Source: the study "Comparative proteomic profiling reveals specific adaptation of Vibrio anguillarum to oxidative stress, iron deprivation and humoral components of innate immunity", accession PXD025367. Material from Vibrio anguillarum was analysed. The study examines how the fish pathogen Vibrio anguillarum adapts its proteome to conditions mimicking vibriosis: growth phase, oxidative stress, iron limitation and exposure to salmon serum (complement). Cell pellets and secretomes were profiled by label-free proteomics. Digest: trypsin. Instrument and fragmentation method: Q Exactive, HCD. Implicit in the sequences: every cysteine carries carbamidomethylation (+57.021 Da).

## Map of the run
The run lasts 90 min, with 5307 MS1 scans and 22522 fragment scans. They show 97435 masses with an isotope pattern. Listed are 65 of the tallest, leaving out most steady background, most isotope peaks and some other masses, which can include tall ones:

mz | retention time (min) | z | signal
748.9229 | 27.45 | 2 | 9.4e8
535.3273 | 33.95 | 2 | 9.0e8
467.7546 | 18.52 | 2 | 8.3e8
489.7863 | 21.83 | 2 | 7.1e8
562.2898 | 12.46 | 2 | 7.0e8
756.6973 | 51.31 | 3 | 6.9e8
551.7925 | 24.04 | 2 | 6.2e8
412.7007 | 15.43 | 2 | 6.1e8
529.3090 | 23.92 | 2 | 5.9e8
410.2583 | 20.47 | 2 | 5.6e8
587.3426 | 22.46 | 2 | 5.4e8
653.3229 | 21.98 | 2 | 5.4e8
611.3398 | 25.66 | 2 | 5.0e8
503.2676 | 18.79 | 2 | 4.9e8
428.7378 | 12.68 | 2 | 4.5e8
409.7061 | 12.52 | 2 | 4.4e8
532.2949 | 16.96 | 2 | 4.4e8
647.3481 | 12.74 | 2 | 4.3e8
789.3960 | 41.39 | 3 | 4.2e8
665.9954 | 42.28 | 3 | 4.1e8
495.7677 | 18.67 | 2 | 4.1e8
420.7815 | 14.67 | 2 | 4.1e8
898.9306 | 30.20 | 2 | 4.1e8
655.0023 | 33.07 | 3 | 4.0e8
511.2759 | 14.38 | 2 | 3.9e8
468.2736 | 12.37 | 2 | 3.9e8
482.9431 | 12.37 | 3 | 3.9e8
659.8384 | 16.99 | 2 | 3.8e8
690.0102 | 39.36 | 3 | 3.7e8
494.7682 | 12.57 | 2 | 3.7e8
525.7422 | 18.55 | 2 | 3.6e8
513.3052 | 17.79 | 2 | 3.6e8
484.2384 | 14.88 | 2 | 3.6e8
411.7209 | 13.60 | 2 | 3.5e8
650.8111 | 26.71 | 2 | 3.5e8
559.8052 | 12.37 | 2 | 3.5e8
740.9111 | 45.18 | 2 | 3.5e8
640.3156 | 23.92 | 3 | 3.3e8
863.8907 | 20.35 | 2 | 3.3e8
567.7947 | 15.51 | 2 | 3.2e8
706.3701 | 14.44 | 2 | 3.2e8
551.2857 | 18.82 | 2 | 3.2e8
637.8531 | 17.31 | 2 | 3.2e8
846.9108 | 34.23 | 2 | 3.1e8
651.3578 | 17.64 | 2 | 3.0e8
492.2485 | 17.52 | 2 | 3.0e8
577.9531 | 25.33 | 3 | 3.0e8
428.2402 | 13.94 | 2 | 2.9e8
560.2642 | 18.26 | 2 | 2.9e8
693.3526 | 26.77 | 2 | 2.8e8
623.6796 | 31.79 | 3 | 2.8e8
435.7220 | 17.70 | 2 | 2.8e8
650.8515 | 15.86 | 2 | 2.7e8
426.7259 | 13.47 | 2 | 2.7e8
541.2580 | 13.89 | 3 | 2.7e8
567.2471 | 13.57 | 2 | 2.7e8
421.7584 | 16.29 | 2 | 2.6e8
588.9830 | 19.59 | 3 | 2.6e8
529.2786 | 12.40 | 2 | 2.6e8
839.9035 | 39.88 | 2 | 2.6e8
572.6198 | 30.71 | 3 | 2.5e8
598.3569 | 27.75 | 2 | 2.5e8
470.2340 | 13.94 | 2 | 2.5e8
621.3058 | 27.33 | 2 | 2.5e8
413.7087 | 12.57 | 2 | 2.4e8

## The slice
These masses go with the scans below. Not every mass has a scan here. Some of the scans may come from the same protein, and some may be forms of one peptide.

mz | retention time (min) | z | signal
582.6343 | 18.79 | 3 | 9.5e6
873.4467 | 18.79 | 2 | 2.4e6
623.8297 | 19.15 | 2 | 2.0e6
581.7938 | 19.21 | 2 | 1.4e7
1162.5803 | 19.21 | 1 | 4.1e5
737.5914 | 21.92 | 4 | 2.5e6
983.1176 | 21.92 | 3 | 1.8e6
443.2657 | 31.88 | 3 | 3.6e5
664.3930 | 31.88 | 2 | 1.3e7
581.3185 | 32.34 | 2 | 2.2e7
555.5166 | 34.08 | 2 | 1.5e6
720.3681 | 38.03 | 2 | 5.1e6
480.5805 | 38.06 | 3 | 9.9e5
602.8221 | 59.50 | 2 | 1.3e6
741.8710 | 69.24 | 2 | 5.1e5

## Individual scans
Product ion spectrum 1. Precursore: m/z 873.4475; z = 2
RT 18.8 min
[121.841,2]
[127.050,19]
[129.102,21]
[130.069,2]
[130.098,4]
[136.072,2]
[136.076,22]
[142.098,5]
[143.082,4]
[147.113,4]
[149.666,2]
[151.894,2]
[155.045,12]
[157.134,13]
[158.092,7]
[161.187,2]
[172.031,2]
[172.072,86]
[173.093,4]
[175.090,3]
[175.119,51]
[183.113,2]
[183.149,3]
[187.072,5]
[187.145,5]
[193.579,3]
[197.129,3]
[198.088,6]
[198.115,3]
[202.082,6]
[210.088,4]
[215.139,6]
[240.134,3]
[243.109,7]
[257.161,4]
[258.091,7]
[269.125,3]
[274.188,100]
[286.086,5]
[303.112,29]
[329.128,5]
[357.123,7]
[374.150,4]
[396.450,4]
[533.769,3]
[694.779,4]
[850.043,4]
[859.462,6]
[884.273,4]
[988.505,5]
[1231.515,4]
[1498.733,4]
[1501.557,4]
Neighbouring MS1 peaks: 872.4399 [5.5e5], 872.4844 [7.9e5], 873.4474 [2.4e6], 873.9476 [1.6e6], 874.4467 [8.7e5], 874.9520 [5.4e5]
Top candidate: GNMAATIVEVNKEDVR
Estimated confidence: 90%
Other possibilities: none found
Protein: RNA chaperone ProQ (proQ, A0AAW4AGL3)
Peak labels: y(1) +R (175.119); y(2) +V (274.188); y(7) (859.462); y(8) +E (988.505); b(2) +GN (172.072); b(3) +M (303.112); b(4) +A (374.150); y(1)-NH3 (158.092); y(2)-NH3 (257.161); b(2)-NH3 (155.045); b(3)-NH3 (286.086); b(4)-NH3 (357.123); int. AA (143.082); int. AT (173.093); int. TI-CO (187.145); int. TI-H2O (197.129); int. TI (215.139)

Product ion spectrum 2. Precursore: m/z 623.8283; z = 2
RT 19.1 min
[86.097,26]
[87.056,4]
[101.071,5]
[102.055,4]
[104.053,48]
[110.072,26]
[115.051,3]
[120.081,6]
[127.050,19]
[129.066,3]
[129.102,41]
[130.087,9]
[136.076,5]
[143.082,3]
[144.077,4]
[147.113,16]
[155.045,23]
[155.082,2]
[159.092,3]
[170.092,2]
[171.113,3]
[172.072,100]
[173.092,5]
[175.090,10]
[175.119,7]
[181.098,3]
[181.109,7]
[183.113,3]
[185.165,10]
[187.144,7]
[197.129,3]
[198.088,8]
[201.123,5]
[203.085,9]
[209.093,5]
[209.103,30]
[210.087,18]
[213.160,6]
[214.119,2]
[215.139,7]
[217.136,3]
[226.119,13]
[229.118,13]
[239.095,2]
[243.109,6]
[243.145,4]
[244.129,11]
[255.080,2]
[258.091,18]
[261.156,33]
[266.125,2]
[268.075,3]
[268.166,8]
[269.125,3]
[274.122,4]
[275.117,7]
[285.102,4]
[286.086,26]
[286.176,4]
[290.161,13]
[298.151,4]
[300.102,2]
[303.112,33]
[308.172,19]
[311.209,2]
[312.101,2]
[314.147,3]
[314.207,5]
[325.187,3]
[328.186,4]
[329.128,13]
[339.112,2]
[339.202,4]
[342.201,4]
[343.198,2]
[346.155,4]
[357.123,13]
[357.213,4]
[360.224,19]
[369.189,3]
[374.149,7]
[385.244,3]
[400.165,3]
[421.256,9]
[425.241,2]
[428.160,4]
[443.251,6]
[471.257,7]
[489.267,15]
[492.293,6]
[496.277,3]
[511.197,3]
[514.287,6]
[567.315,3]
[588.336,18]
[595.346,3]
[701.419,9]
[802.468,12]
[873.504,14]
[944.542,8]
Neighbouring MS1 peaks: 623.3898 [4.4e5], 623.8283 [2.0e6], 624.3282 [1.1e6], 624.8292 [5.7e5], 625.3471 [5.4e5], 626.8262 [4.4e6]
Compared with scan 1, the neutral mass is about 499.24 Da lighter. Recurring here: scan 1's b(2), b(3) and b(4). Shifted by that mass: that scan's y(7) to 360.224 (y(3) here), y(8) to 489.267 (y(4) here).
Top candidate: GNMAATIVEVNK
Estimated confidence: 99%
Other possibilities: none found
Protein: RNA chaperone ProQ (proQ, A0AAW4AGL3)
Peak labels: y(1) +K (147.113); y(2) +N (261.156); y(3) +V (360.224); y(4) +E (489.267); y(5) +V (588.336); y(6) +I (701.419); y(7) +T (802.468); y(8) +A (873.504); y(9) +A (944.542); b(2) +GN (172.072); b(3) +M (303.112); b(4) +A (374.149); y(1)-H2O (129.102); y(1)-NH3 (130.087); y(2)-H2O (243.145); y(2)-NH3 (244.129); y(3)-NH3 (343.198); y(4)-H2O (471.257); b(2)-NH3 (155.045); b(3)-H2O (285.102); b(3)-NH3 (286.086); b(4)-NH3 (357.123); b(5)-NH3 (428.160); a(2) (144.077); a(3) (275.117); a(4) (346.155); int. AA (143.082); int. AT-H2O (155.082); int. AT (173.092); int. MA-CO (175.090); int. IV-CO (185.165); int. TI-CO (187.144); int. TI-H2O (197.129); int. VE-CO (201.123); int. MA (203.085); int. IV (213.160); int. VN (214.119); int. TI (215.139); int. VE (229.118); int. ATI-H2O (268.166); int. MAA (274.122); int. ATI (286.176); int. TIV (314.207); int. VEV (328.186); int. IVE (342.201); int. AATI (357.213); int. ATIV (385.244); int. TIVE (443.251); imm L/I (86.097); imm N (87.056); imm E (102.055); imm M (104.053)

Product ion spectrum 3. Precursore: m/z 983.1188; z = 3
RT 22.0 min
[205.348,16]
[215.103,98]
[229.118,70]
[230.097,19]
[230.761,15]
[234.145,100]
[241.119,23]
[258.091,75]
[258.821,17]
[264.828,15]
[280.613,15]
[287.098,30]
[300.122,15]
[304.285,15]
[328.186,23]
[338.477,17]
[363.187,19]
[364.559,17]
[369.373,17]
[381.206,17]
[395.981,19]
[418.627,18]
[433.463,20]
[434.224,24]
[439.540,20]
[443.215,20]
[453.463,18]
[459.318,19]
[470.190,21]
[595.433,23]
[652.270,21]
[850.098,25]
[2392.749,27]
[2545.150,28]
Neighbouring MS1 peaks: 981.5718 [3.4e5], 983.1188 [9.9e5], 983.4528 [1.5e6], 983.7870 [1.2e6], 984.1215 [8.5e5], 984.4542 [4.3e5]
Top candidate: VDLDGNPCGELEEEHVEHAQAALAESK
Estimated confidence: 60%
Other possibilities: other (40%)
Protein: RNA chaperone ProQ (proQ, A0AAW4AGL3), if the peptide is right
Peak labels: y(2) +SK (234.145); y(3) +E (363.187); y(4) +A (434.224); b(2) +VD (215.103); b(3) +L (328.186); b(4) +D (443.215); int. DGN (287.098)

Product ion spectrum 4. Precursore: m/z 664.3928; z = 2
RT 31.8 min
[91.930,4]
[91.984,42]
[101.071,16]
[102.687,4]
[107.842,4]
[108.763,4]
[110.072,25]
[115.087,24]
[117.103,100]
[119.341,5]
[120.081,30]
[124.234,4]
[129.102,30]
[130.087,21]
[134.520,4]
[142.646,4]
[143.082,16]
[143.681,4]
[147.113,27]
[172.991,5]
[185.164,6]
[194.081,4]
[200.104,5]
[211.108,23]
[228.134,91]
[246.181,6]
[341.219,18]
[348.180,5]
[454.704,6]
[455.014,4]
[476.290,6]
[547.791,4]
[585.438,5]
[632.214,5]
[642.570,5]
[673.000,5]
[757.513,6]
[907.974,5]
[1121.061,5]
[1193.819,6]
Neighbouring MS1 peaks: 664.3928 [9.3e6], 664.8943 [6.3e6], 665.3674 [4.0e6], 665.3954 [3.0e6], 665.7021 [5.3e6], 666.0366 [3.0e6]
Top candidate: VQLVNGLQMVVK
Estimated confidence: 85%
Other possibilities: other (15%)
Protein: RNA chaperone ProQ (proQ, A0AAW4AGL3)
Peak labels: y(1) +K (147.113); y(2) +V (246.181); y(4) +MV (476.290); b(2) +VQ (228.134); b(3) +L (341.219); y(1)-H2O (129.102); y(1)-NH3 (130.087); b(2)-NH3 (211.108); imm Q (101.071)

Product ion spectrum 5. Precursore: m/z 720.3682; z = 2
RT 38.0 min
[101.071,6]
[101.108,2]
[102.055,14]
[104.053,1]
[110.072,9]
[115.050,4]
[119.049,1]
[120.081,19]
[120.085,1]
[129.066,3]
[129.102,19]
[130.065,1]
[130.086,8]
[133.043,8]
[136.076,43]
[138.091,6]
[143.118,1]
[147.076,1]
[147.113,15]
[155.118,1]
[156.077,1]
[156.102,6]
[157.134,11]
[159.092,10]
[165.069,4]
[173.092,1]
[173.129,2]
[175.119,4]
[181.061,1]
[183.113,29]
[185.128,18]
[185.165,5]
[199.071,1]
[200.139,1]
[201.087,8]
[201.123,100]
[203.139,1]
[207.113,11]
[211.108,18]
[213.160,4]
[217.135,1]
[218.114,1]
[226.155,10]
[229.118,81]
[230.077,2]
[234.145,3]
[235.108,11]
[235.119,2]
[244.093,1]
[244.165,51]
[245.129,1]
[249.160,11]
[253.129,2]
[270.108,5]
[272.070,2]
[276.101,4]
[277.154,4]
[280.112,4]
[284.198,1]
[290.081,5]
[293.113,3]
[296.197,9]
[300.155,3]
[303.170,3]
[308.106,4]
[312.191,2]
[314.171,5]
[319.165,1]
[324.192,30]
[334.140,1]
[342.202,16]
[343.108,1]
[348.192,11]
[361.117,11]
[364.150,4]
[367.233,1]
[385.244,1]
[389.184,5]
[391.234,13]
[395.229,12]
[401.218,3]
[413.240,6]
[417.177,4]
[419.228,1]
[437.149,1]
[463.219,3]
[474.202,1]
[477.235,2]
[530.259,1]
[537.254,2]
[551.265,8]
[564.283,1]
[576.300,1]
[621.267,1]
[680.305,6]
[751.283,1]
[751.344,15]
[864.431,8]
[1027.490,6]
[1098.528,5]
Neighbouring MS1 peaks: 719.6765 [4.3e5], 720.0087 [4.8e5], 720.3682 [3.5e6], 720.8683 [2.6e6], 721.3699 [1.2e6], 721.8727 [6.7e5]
Top candidate: EVIAYIAECFPK
Estimated confidence: 99%
Other possibilities: none found
Protein: RNA chaperone ProQ (proQ, A0AAW4AGL3)
Peak labels: y(1) +K (147.113); y(2) +P (244.165); y(3) +F (391.234); y(4) +C (551.265); y(5) +E (680.305); y(6) +A (751.344); y(7) +I (864.431); y(8) +Y (1027.490); y(9) +A (1098.528); b(2) +EV (229.118); b(3) +I (342.202); b(4) +A (413.240); b(5) +Y (576.300); y(1)-H2O (129.102); y(1)-NH3 (130.086); y(2)-H2O (226.155); b(2)-H2O (211.108); b(3)-H2O (324.192); b(4)-H2O (395.229); a(1) (102.055); a(2) (201.123); a(4) (385.244); int. IA-CO (157.134); int. AE-CO (173.092); int. IA (185.128); int. VI-CO (185.165); int. AE (201.087); int. AY-CO (207.113); int. VI (213.160); int. FP-CO (217.135); int. AY (235.108); int. FP (245.129); int. YI-CO (249.160); int. EC-H2O (272.070); int. YI (277.154); int. CF-CO (280.112); int. VIA (284.198); int. EC (290.081); int. CF (308.106); int. IAE (314.171); int. AEC-H2O (343.108); int. IAY (348.192); int. AEC (361.117); int. AYIA (419.228); int. ECF (437.149); int. IAEC (474.202); int. YIAE (477.235); imm K (101.108); imm F (120.081); imm C(cam) (133.043); imm Y (136.076)

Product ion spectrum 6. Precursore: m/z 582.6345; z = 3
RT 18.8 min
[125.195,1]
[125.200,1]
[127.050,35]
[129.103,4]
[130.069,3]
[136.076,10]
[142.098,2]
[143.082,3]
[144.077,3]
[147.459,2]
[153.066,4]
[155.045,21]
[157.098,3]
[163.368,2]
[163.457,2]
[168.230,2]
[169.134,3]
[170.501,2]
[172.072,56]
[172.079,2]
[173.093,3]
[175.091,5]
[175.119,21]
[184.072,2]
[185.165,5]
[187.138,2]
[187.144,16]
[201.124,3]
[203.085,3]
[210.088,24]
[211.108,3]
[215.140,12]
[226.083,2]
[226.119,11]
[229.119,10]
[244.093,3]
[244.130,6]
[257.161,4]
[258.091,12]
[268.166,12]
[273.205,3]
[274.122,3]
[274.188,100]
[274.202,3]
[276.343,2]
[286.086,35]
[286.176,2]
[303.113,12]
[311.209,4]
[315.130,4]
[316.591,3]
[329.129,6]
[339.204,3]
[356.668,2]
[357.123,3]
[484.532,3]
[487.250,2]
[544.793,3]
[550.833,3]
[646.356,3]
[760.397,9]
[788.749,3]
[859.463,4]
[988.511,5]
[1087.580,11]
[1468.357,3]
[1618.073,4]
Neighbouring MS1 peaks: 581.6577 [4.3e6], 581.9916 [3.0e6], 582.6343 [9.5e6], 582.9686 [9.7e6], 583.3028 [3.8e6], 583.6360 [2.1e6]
The same neutral mass as scan 1, in a different charge state and at about the same time. Recurring here: that scan's b(2), b(3), y(1), y(2), y(7) and y(8).
Top candidate: GNMAATIVEVNKEDVR
Estimated confidence: 99%
Other possibilities: none found
Protein: RNA chaperone ProQ (proQ, A0AAW4AGL3)
Peak labels: y(1) +R (175.119); y(2) +V (274.188); y(5) +KED (646.356); y(6) +N (760.397); y(7) +V (859.463); y(8) +E (988.511); y(9) +V (1087.580); b(2) +GN (172.072); b(3) +M (303.113); y(2)-NH3 (257.161); b(2)-NH3 (155.045); b(3)-NH3 (286.086); b(4)-NH3 (357.123); a(2) (144.077); int. AA (143.082); int. AT (173.093); int. MA-CO (175.091); int. TI-CO (187.144); int. VE-CO (201.124); int. MA (203.085); int. VE-H2O (211.108); int. TI (215.140); int. AAT-H2O (226.119); int. VE (229.119); int. AAT (244.130); int. ATI-H2O (268.166); int. MAA (274.122); int. ATI (286.176)

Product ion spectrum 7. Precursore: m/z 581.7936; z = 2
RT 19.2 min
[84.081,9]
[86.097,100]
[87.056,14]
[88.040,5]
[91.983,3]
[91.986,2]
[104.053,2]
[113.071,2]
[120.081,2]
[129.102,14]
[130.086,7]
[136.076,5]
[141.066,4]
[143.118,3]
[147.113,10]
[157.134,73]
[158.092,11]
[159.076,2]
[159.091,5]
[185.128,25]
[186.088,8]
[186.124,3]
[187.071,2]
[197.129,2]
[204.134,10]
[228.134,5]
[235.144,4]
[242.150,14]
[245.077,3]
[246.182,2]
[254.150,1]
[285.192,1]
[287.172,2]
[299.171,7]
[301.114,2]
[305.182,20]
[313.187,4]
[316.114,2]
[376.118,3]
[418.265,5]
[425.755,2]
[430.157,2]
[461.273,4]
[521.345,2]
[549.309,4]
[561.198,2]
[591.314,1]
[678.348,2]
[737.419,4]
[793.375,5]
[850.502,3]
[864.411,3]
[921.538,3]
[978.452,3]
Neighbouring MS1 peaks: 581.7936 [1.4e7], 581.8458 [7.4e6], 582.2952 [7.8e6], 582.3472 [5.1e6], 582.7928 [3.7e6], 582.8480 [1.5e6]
Top candidate: ALNADEMITGK
Estimated confidence: 99%
Other possibilities: none found
Protein: RNA chaperone ProQ (proQ, A0AAW4AGL3)
Peak labels: y(1) +K (147.113); y(2) +G (204.134); y(3) +T (305.182); y(4) +I (418.265); y(5) +M (549.309); y(6) +E (678.348); y(7) +D (793.375); y(8) +A (864.411); y(9) +N (978.452); b(2) +AL (185.128); b(3) +N (299.171); y(1)-H2O (129.102); y(1)-NH3 (130.086); y(2)-H2O (186.124); y(3)-H2O (287.172); a(2) (157.134); int. TG-H2O (141.066); int. NA-CO (158.092); int. TG (159.076); int. NA (186.088); int. AD (187.071); int. LN (228.134); int. DE (245.077); int. NAD (301.114); int. ADE (316.114); int. DEM (376.118); int. NADE (430.157); imm K-NH3 (84.081); imm L/I (86.097); imm N (87.056); imm D (88.040); imm M (104.053)
Looks chimeric with: AGIALTDKFVK [z=2] - b(3) (242.150); y(2) (246.182); b(4) (313.187); y(4) (521.345); y(6) (737.419); y(7) (850.502); y(8) (921.538)

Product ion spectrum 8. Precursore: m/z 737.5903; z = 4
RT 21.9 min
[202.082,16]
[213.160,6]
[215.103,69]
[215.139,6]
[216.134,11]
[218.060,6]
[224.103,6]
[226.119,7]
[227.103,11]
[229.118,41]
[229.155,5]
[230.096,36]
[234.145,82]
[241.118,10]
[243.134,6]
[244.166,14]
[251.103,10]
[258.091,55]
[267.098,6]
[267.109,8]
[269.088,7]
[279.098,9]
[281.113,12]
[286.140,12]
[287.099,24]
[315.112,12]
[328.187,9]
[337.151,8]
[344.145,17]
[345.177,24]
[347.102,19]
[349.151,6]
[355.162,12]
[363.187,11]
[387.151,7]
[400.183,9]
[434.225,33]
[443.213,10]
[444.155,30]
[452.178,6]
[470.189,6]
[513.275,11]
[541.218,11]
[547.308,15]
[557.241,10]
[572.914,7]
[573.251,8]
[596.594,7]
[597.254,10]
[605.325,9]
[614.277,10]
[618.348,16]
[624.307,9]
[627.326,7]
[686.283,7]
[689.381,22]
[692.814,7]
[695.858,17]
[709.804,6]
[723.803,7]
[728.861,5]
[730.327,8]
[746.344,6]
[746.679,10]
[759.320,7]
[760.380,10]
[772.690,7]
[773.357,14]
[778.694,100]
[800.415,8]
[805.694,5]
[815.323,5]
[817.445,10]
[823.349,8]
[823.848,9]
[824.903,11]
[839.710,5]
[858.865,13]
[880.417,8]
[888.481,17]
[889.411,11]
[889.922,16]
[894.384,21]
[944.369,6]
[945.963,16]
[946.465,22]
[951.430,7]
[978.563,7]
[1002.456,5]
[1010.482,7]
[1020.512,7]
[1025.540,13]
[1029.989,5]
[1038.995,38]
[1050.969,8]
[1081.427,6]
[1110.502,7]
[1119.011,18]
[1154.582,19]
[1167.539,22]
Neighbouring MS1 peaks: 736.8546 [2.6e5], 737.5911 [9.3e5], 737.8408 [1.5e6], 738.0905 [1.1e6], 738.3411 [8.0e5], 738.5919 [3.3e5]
Top candidate: VDLDGNPCGELEEEHVEHAQAALAESK
Estimated confidence: 99%
Other possibilities: none found
Protein: RNA chaperone ProQ (proQ, A0AAW4AGL3)
Peak labels: y(2) +SK (234.145); y(3) +E (363.187); y(4) +A (434.225); y(5) +L (547.308); y(6) +A (618.348); y(7) +A (689.381); y(8) +Q (817.445); y(9) +A (888.481); y(10) +H (1025.540); y(10)++ (513.275); y(11) +E (1154.582); y(12)++ +V (627.326); y(13)++ +H (695.858); y(14)++ +E (760.380); y(15)++ +E (824.903); y(17)++ +LE (945.963); y(18)++ +E (1010.482); y(19)++ +G (1038.995); y(20)++ +C (1119.011); y(20)+++ (746.344); y(21)++ +P (1167.539); y(21)+++ (778.694); b(2) +VD (215.103); b(3) +L (328.187); b(4) +D (443.213); b(6) +GN (614.277); y(2)-H2O (216.134); y(3)-H2O (345.177); y(8)-NH3 (800.415); y(16)-H2O++ (880.417); y(19)-H2O++ (1029.989); y(20)-NH3++ (1110.502); b(6)-NH3 (597.254); int. EL-CO (215.139); int. CG (218.060); int. DL (229.118); int. PC-CO (230.096); int. EL (243.134); int. PC (258.091); int. EH (267.109); int. LDG (286.140); int. DGN (287.099); int. PCG (315.112); int. DLD (344.145); int. CGE (347.102); int. LDGN (400.183); int. PCGE (444.155); int. PCGEL (557.241); int. PCGELE (686.283); y(20)+++ iso1 (746.679); y(17)++ iso1 (946.465)

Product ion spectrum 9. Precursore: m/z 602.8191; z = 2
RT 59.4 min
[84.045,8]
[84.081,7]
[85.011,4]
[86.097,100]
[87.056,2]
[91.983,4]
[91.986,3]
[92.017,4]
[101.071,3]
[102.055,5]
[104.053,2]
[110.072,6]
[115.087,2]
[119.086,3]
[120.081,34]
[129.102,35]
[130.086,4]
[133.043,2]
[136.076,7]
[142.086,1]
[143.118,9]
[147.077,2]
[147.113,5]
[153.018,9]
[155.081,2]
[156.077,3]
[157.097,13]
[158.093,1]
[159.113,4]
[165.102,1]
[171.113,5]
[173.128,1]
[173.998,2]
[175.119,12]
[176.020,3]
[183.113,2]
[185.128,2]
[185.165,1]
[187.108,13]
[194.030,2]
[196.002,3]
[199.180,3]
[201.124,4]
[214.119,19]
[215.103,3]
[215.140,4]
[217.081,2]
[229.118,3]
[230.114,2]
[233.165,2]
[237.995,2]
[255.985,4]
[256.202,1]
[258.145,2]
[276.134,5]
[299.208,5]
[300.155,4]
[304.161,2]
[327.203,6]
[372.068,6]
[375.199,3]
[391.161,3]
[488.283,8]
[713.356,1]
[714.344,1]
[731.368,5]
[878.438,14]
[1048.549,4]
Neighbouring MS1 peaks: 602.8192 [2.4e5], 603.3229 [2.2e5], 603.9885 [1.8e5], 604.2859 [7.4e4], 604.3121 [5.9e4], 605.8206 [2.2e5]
Top candidate: (+43.01)-IGIFQDLAER
Estimated confidence: 90%
Other possibilities: none found
Protein: RNA chaperone ProQ (proQ, A0AAW4AGL3)
Peak labels: y(1) +R (175.119); y(2) +E (304.161); y(3) +A (375.199); y(4) +L (488.283); y(6) +QD (731.368); y(7) +F (878.438); y(9) +GI (1048.549); b(1) +(+43.01)-I (157.097); b(2) +G (214.119); b(3) +I (327.203); y(1)-NH3 (158.093); y(6)-H2O (713.356); y(6)-NH3 (714.344); a(1) (129.102); a(3) (299.208); int. GI-CO (143.118); int. GI (171.113); int. LA (185.128); int. DL-CO (201.124); int. DL (229.118); int. FQ (276.134); int. DLA (300.155); int. FQD (391.161); imm E-H2O (84.045); imm L/I (86.097); imm Q (101.071); imm E (102.055); imm F (120.081)

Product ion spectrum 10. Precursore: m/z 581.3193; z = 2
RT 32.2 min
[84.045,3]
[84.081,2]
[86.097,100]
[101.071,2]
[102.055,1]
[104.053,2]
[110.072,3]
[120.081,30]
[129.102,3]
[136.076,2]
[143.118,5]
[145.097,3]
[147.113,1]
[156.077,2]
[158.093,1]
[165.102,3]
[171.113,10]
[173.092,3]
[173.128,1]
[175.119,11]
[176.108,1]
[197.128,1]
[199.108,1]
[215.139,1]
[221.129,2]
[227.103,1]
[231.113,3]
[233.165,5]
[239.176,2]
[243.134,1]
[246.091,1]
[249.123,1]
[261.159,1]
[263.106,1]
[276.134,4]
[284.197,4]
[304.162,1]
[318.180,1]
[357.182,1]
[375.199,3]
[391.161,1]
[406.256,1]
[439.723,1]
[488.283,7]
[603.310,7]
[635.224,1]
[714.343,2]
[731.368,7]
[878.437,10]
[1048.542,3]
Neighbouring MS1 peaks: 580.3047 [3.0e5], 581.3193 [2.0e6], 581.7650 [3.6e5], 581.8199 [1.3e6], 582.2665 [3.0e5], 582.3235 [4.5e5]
Compared with scan 9, this peptide measures about 43.00 Da lighter. Recurring here: scan 9's y(1), y(2), y(3), y(4), y(6), y(7) and y(9). Moved by the same mass: that scan's b(2) to 171.113, b(3) to 284.197.
Top candidate: IGIFQDLAER
Estimated confidence: 99%
Other possibilities: none found
Protein: RNA chaperone ProQ (proQ, A0AAW4AGL3)
Peak labels: y(1) +R (175.119); y(2) +E (304.162); y(3) +A (375.199); y(4) +L (488.283); y(5) +D (603.310); y(6) +Q (731.368); y(7) +F (878.437); y(7)++ (439.723); y(9) +GI (1048.542); b(2) +IG (171.113); b(3) +I (284.197); y(1)-NH3 (158.093); y(6)-NH3 (714.343); a(2) (143.118); int. IF-CO (233.165); int. IF (261.159); int. FQ (276.134); int. GIF (318.180); int. FQD (391.161); imm E-H2O (84.045); imm L/I (86.097); imm Q (101.071); imm E (102.055); imm F (120.081)

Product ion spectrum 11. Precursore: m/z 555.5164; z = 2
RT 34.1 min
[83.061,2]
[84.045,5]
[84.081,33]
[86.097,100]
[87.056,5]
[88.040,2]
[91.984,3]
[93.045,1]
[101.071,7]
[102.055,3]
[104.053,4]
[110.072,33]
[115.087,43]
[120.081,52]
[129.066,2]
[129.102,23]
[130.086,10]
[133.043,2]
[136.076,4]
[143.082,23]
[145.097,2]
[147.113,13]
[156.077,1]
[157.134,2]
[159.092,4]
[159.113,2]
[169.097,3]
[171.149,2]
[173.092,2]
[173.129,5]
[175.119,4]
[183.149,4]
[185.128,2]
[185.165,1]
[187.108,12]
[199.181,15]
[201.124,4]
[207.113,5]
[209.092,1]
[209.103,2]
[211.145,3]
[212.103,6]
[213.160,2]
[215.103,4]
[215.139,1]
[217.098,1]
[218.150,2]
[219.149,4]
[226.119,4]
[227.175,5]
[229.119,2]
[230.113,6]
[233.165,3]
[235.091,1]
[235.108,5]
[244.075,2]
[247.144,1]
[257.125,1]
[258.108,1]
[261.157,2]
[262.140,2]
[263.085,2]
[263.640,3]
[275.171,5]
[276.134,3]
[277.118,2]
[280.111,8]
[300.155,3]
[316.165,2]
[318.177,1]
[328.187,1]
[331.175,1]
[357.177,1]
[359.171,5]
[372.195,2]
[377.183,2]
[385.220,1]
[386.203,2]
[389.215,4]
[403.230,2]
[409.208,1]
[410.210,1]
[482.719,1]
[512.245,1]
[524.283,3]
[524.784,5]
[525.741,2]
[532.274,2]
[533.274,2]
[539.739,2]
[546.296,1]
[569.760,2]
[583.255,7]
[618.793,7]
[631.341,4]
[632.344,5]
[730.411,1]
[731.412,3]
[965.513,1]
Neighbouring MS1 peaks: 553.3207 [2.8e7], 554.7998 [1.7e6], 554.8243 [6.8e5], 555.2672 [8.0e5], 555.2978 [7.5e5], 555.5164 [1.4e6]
Top candidate: unassigned

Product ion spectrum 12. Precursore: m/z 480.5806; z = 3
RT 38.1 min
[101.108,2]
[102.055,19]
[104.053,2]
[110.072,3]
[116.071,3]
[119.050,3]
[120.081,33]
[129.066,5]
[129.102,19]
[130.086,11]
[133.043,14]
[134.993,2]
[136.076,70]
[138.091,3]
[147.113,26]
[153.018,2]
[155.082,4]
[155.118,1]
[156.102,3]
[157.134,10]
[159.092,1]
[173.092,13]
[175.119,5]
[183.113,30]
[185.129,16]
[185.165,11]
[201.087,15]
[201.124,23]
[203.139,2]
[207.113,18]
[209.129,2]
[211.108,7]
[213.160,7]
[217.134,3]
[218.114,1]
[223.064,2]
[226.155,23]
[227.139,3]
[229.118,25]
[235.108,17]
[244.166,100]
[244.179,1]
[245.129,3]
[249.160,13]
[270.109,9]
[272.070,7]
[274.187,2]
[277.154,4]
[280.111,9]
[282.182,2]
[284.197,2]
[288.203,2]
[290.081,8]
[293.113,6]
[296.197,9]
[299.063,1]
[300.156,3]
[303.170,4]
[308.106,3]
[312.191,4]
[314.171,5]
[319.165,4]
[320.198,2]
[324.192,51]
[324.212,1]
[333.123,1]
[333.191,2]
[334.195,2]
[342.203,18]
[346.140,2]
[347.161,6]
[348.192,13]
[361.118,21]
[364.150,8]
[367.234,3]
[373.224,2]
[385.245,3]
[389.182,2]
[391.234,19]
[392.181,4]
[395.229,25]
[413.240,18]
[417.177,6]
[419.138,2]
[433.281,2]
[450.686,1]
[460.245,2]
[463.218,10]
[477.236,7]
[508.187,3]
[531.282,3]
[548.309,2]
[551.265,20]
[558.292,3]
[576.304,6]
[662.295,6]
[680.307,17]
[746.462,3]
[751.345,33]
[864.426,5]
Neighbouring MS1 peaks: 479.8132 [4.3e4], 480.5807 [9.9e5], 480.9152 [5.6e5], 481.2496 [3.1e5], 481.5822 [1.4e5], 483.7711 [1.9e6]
The same neutral mass as scan 5, in a different charge state and at about the same time. The peaks in common include that scan's b(5), y(1), y(2), y(3), y(4), y(5), y(6) and y(7).
Top candidate: EVIAYIAECFPK
Estimated confidence: 99%
Other possibilities: none found
Protein: RNA chaperone ProQ (proQ, A0AAW4AGL3)
Peak labels: y(1) +K (147.113); y(2) +P (244.166); y(3) +F (391.234); y(4) +C (551.265); y(5) +E (680.307); y(6) +A (751.345); y(7) +I (864.426); b(2) +EV (229.118); b(3) +I (342.203); b(4) +A (413.240); b(5) +Y (576.304); y(1)-H2O (129.102); y(1)-NH3 (130.086); y(2)-H2O (226.155); y(2)-NH3 (227.139); y(3)-H2O (373.224); y(5)-H2O (662.295); b(2)-H2O (211.108); b(3)-H2O (324.192); b(4)-H2O (395.229); b(5)-H2O (558.292); a(1) (102.055); a(2) (201.124); a(4) (385.245); a(5) (548.309); int. IA-CO (157.134); int. AE-CO (173.092); int. IA (185.129); int. VI-CO (185.165); int. AE (201.087); int. AY-CO (207.113); int. VI (213.160); int. FP-CO (217.134); int. AY (235.108); int. FP (245.129); int. YI-CO (249.160); int. EC-H2O (272.070); int. YI (277.154); int. CF-CO (280.111); int. VIA (284.197); int. EC (290.081); int. CF (308.106); int. IAE (314.171); int. IAY (348.192); int. AEC (361.118); int. YIAE (477.236); int. AECF (508.187); imm K (101.108); imm F (120.081); imm C(cam) (133.043); imm Y (136.076)

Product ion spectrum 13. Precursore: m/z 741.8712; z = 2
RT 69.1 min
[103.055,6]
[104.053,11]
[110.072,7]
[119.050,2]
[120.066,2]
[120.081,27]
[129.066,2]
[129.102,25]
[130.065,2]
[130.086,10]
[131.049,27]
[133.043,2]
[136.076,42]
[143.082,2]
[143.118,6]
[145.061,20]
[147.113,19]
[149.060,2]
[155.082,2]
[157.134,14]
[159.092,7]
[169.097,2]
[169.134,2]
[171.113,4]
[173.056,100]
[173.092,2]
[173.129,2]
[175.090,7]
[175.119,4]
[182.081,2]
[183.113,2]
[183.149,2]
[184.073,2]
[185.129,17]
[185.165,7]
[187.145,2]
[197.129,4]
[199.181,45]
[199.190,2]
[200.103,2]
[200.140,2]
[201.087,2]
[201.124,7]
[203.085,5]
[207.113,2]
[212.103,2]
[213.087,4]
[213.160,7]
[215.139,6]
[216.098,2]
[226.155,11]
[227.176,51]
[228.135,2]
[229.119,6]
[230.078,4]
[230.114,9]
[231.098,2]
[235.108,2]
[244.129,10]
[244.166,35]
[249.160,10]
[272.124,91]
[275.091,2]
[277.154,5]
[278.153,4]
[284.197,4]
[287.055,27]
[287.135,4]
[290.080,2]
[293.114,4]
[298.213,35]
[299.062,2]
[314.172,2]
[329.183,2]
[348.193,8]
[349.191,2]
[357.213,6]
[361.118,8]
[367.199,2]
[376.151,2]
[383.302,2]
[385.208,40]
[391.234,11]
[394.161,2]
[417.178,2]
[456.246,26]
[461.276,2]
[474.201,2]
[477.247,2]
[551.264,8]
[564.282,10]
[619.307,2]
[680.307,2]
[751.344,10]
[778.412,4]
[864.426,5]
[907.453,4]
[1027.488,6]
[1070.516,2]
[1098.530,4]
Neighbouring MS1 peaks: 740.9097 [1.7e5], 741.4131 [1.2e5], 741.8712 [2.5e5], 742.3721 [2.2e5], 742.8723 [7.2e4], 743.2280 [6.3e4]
Against scan 5, this peptide measures about 43.01 Da heavier. Shared peaks include scan 5's y(2), y(3), y(4), y(5), y(6), y(7), y(8) and y(9). Shifted by that mass: that scan's b(2) to 272.124, b(3) to 385.208, b(4) to 456.246, b(5) to 619.307.
Top candidate: (+43.01)-EVIAYIAECFPK
Estimated confidence: 90%
Other possibilities: none found
Protein: RNA chaperone ProQ (proQ, A0AAW4AGL3)
Peak labels: y(1) +K (147.113); y(2) +P (244.166); y(3) +F (391.234); y(4) +C (551.264); y(5) +E (680.307); y(6) +A (751.344); y(7) +I (864.426); y(8) +Y (1027.488); y(9) +A (1098.530); b(1) +(+43.01)-E (173.056); b(2) +V (272.124); b(3) +I (385.208); b(4) +A (456.246); b(5) +Y (619.307); y(1)-H2O (129.102); y(1)-NH3 (130.086); y(2)-H2O (226.155); b(3)-H2O (367.199); a(1) (145.061); a(2) (244.129); a(3) (357.213); int. IA-CO (157.134); int. AE-CO (173.092); int. IA (185.129); int. VI-CO (185.165); int. AE (201.087); int. AY-CO (207.113); int. VI (213.160); int. AY (235.108); int. YI-CO (249.160); int. YI (277.154); int. VIA (284.197); int. EC (290.080); int. IAE (314.172); int. IAY (348.193); int. AEC (361.118); int. IAYI (461.276); int. IAEC (474.201); imm F (120.081); imm C(cam) (133.043); imm Y (136.076)

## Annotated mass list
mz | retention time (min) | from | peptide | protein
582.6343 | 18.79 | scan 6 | GNMAATIVEVNKEDVR | proQ
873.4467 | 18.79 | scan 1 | GNMAATIVEVNKEDVR | proQ
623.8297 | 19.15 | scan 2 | GNMAATIVEVNK | proQ
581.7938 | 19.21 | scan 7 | ALNADEMITGK | proQ
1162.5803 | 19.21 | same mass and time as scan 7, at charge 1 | ALNADEMITGK | proQ
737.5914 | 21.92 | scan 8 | VDLDGNPCGELEEEHVEHAQAALAESK | proQ
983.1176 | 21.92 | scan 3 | VDLDGNPCGELEEEHVEHAQAALAESK (uncertain) | proQ, if the peptide is right
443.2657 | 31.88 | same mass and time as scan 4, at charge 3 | VQLVNGLQMVVK | proQ
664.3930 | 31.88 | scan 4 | VQLVNGLQMVVK | proQ
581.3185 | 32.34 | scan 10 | IGIFQDLAER | proQ
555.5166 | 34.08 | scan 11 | not assigned | -
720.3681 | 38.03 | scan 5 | EVIAYIAECFPK | proQ
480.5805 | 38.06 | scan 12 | EVIAYIAECFPK | proQ
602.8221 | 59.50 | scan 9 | (+43.01)-IGIFQDLAER | proQ
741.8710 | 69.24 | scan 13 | (+43.01)-EVIAYIAECFPK | proQ

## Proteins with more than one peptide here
- Scans 1, 2, 4, 5, 6, 7, 8, 9, 10, 12 and 13: 7 peptides of RNA chaperone ProQ (proQ, A0AAW4AGL3). These scans cover residues 12-23, 36-45, 81-107, 157-167 and 176-203 of its 209 residues. Scan 3 may belong here too.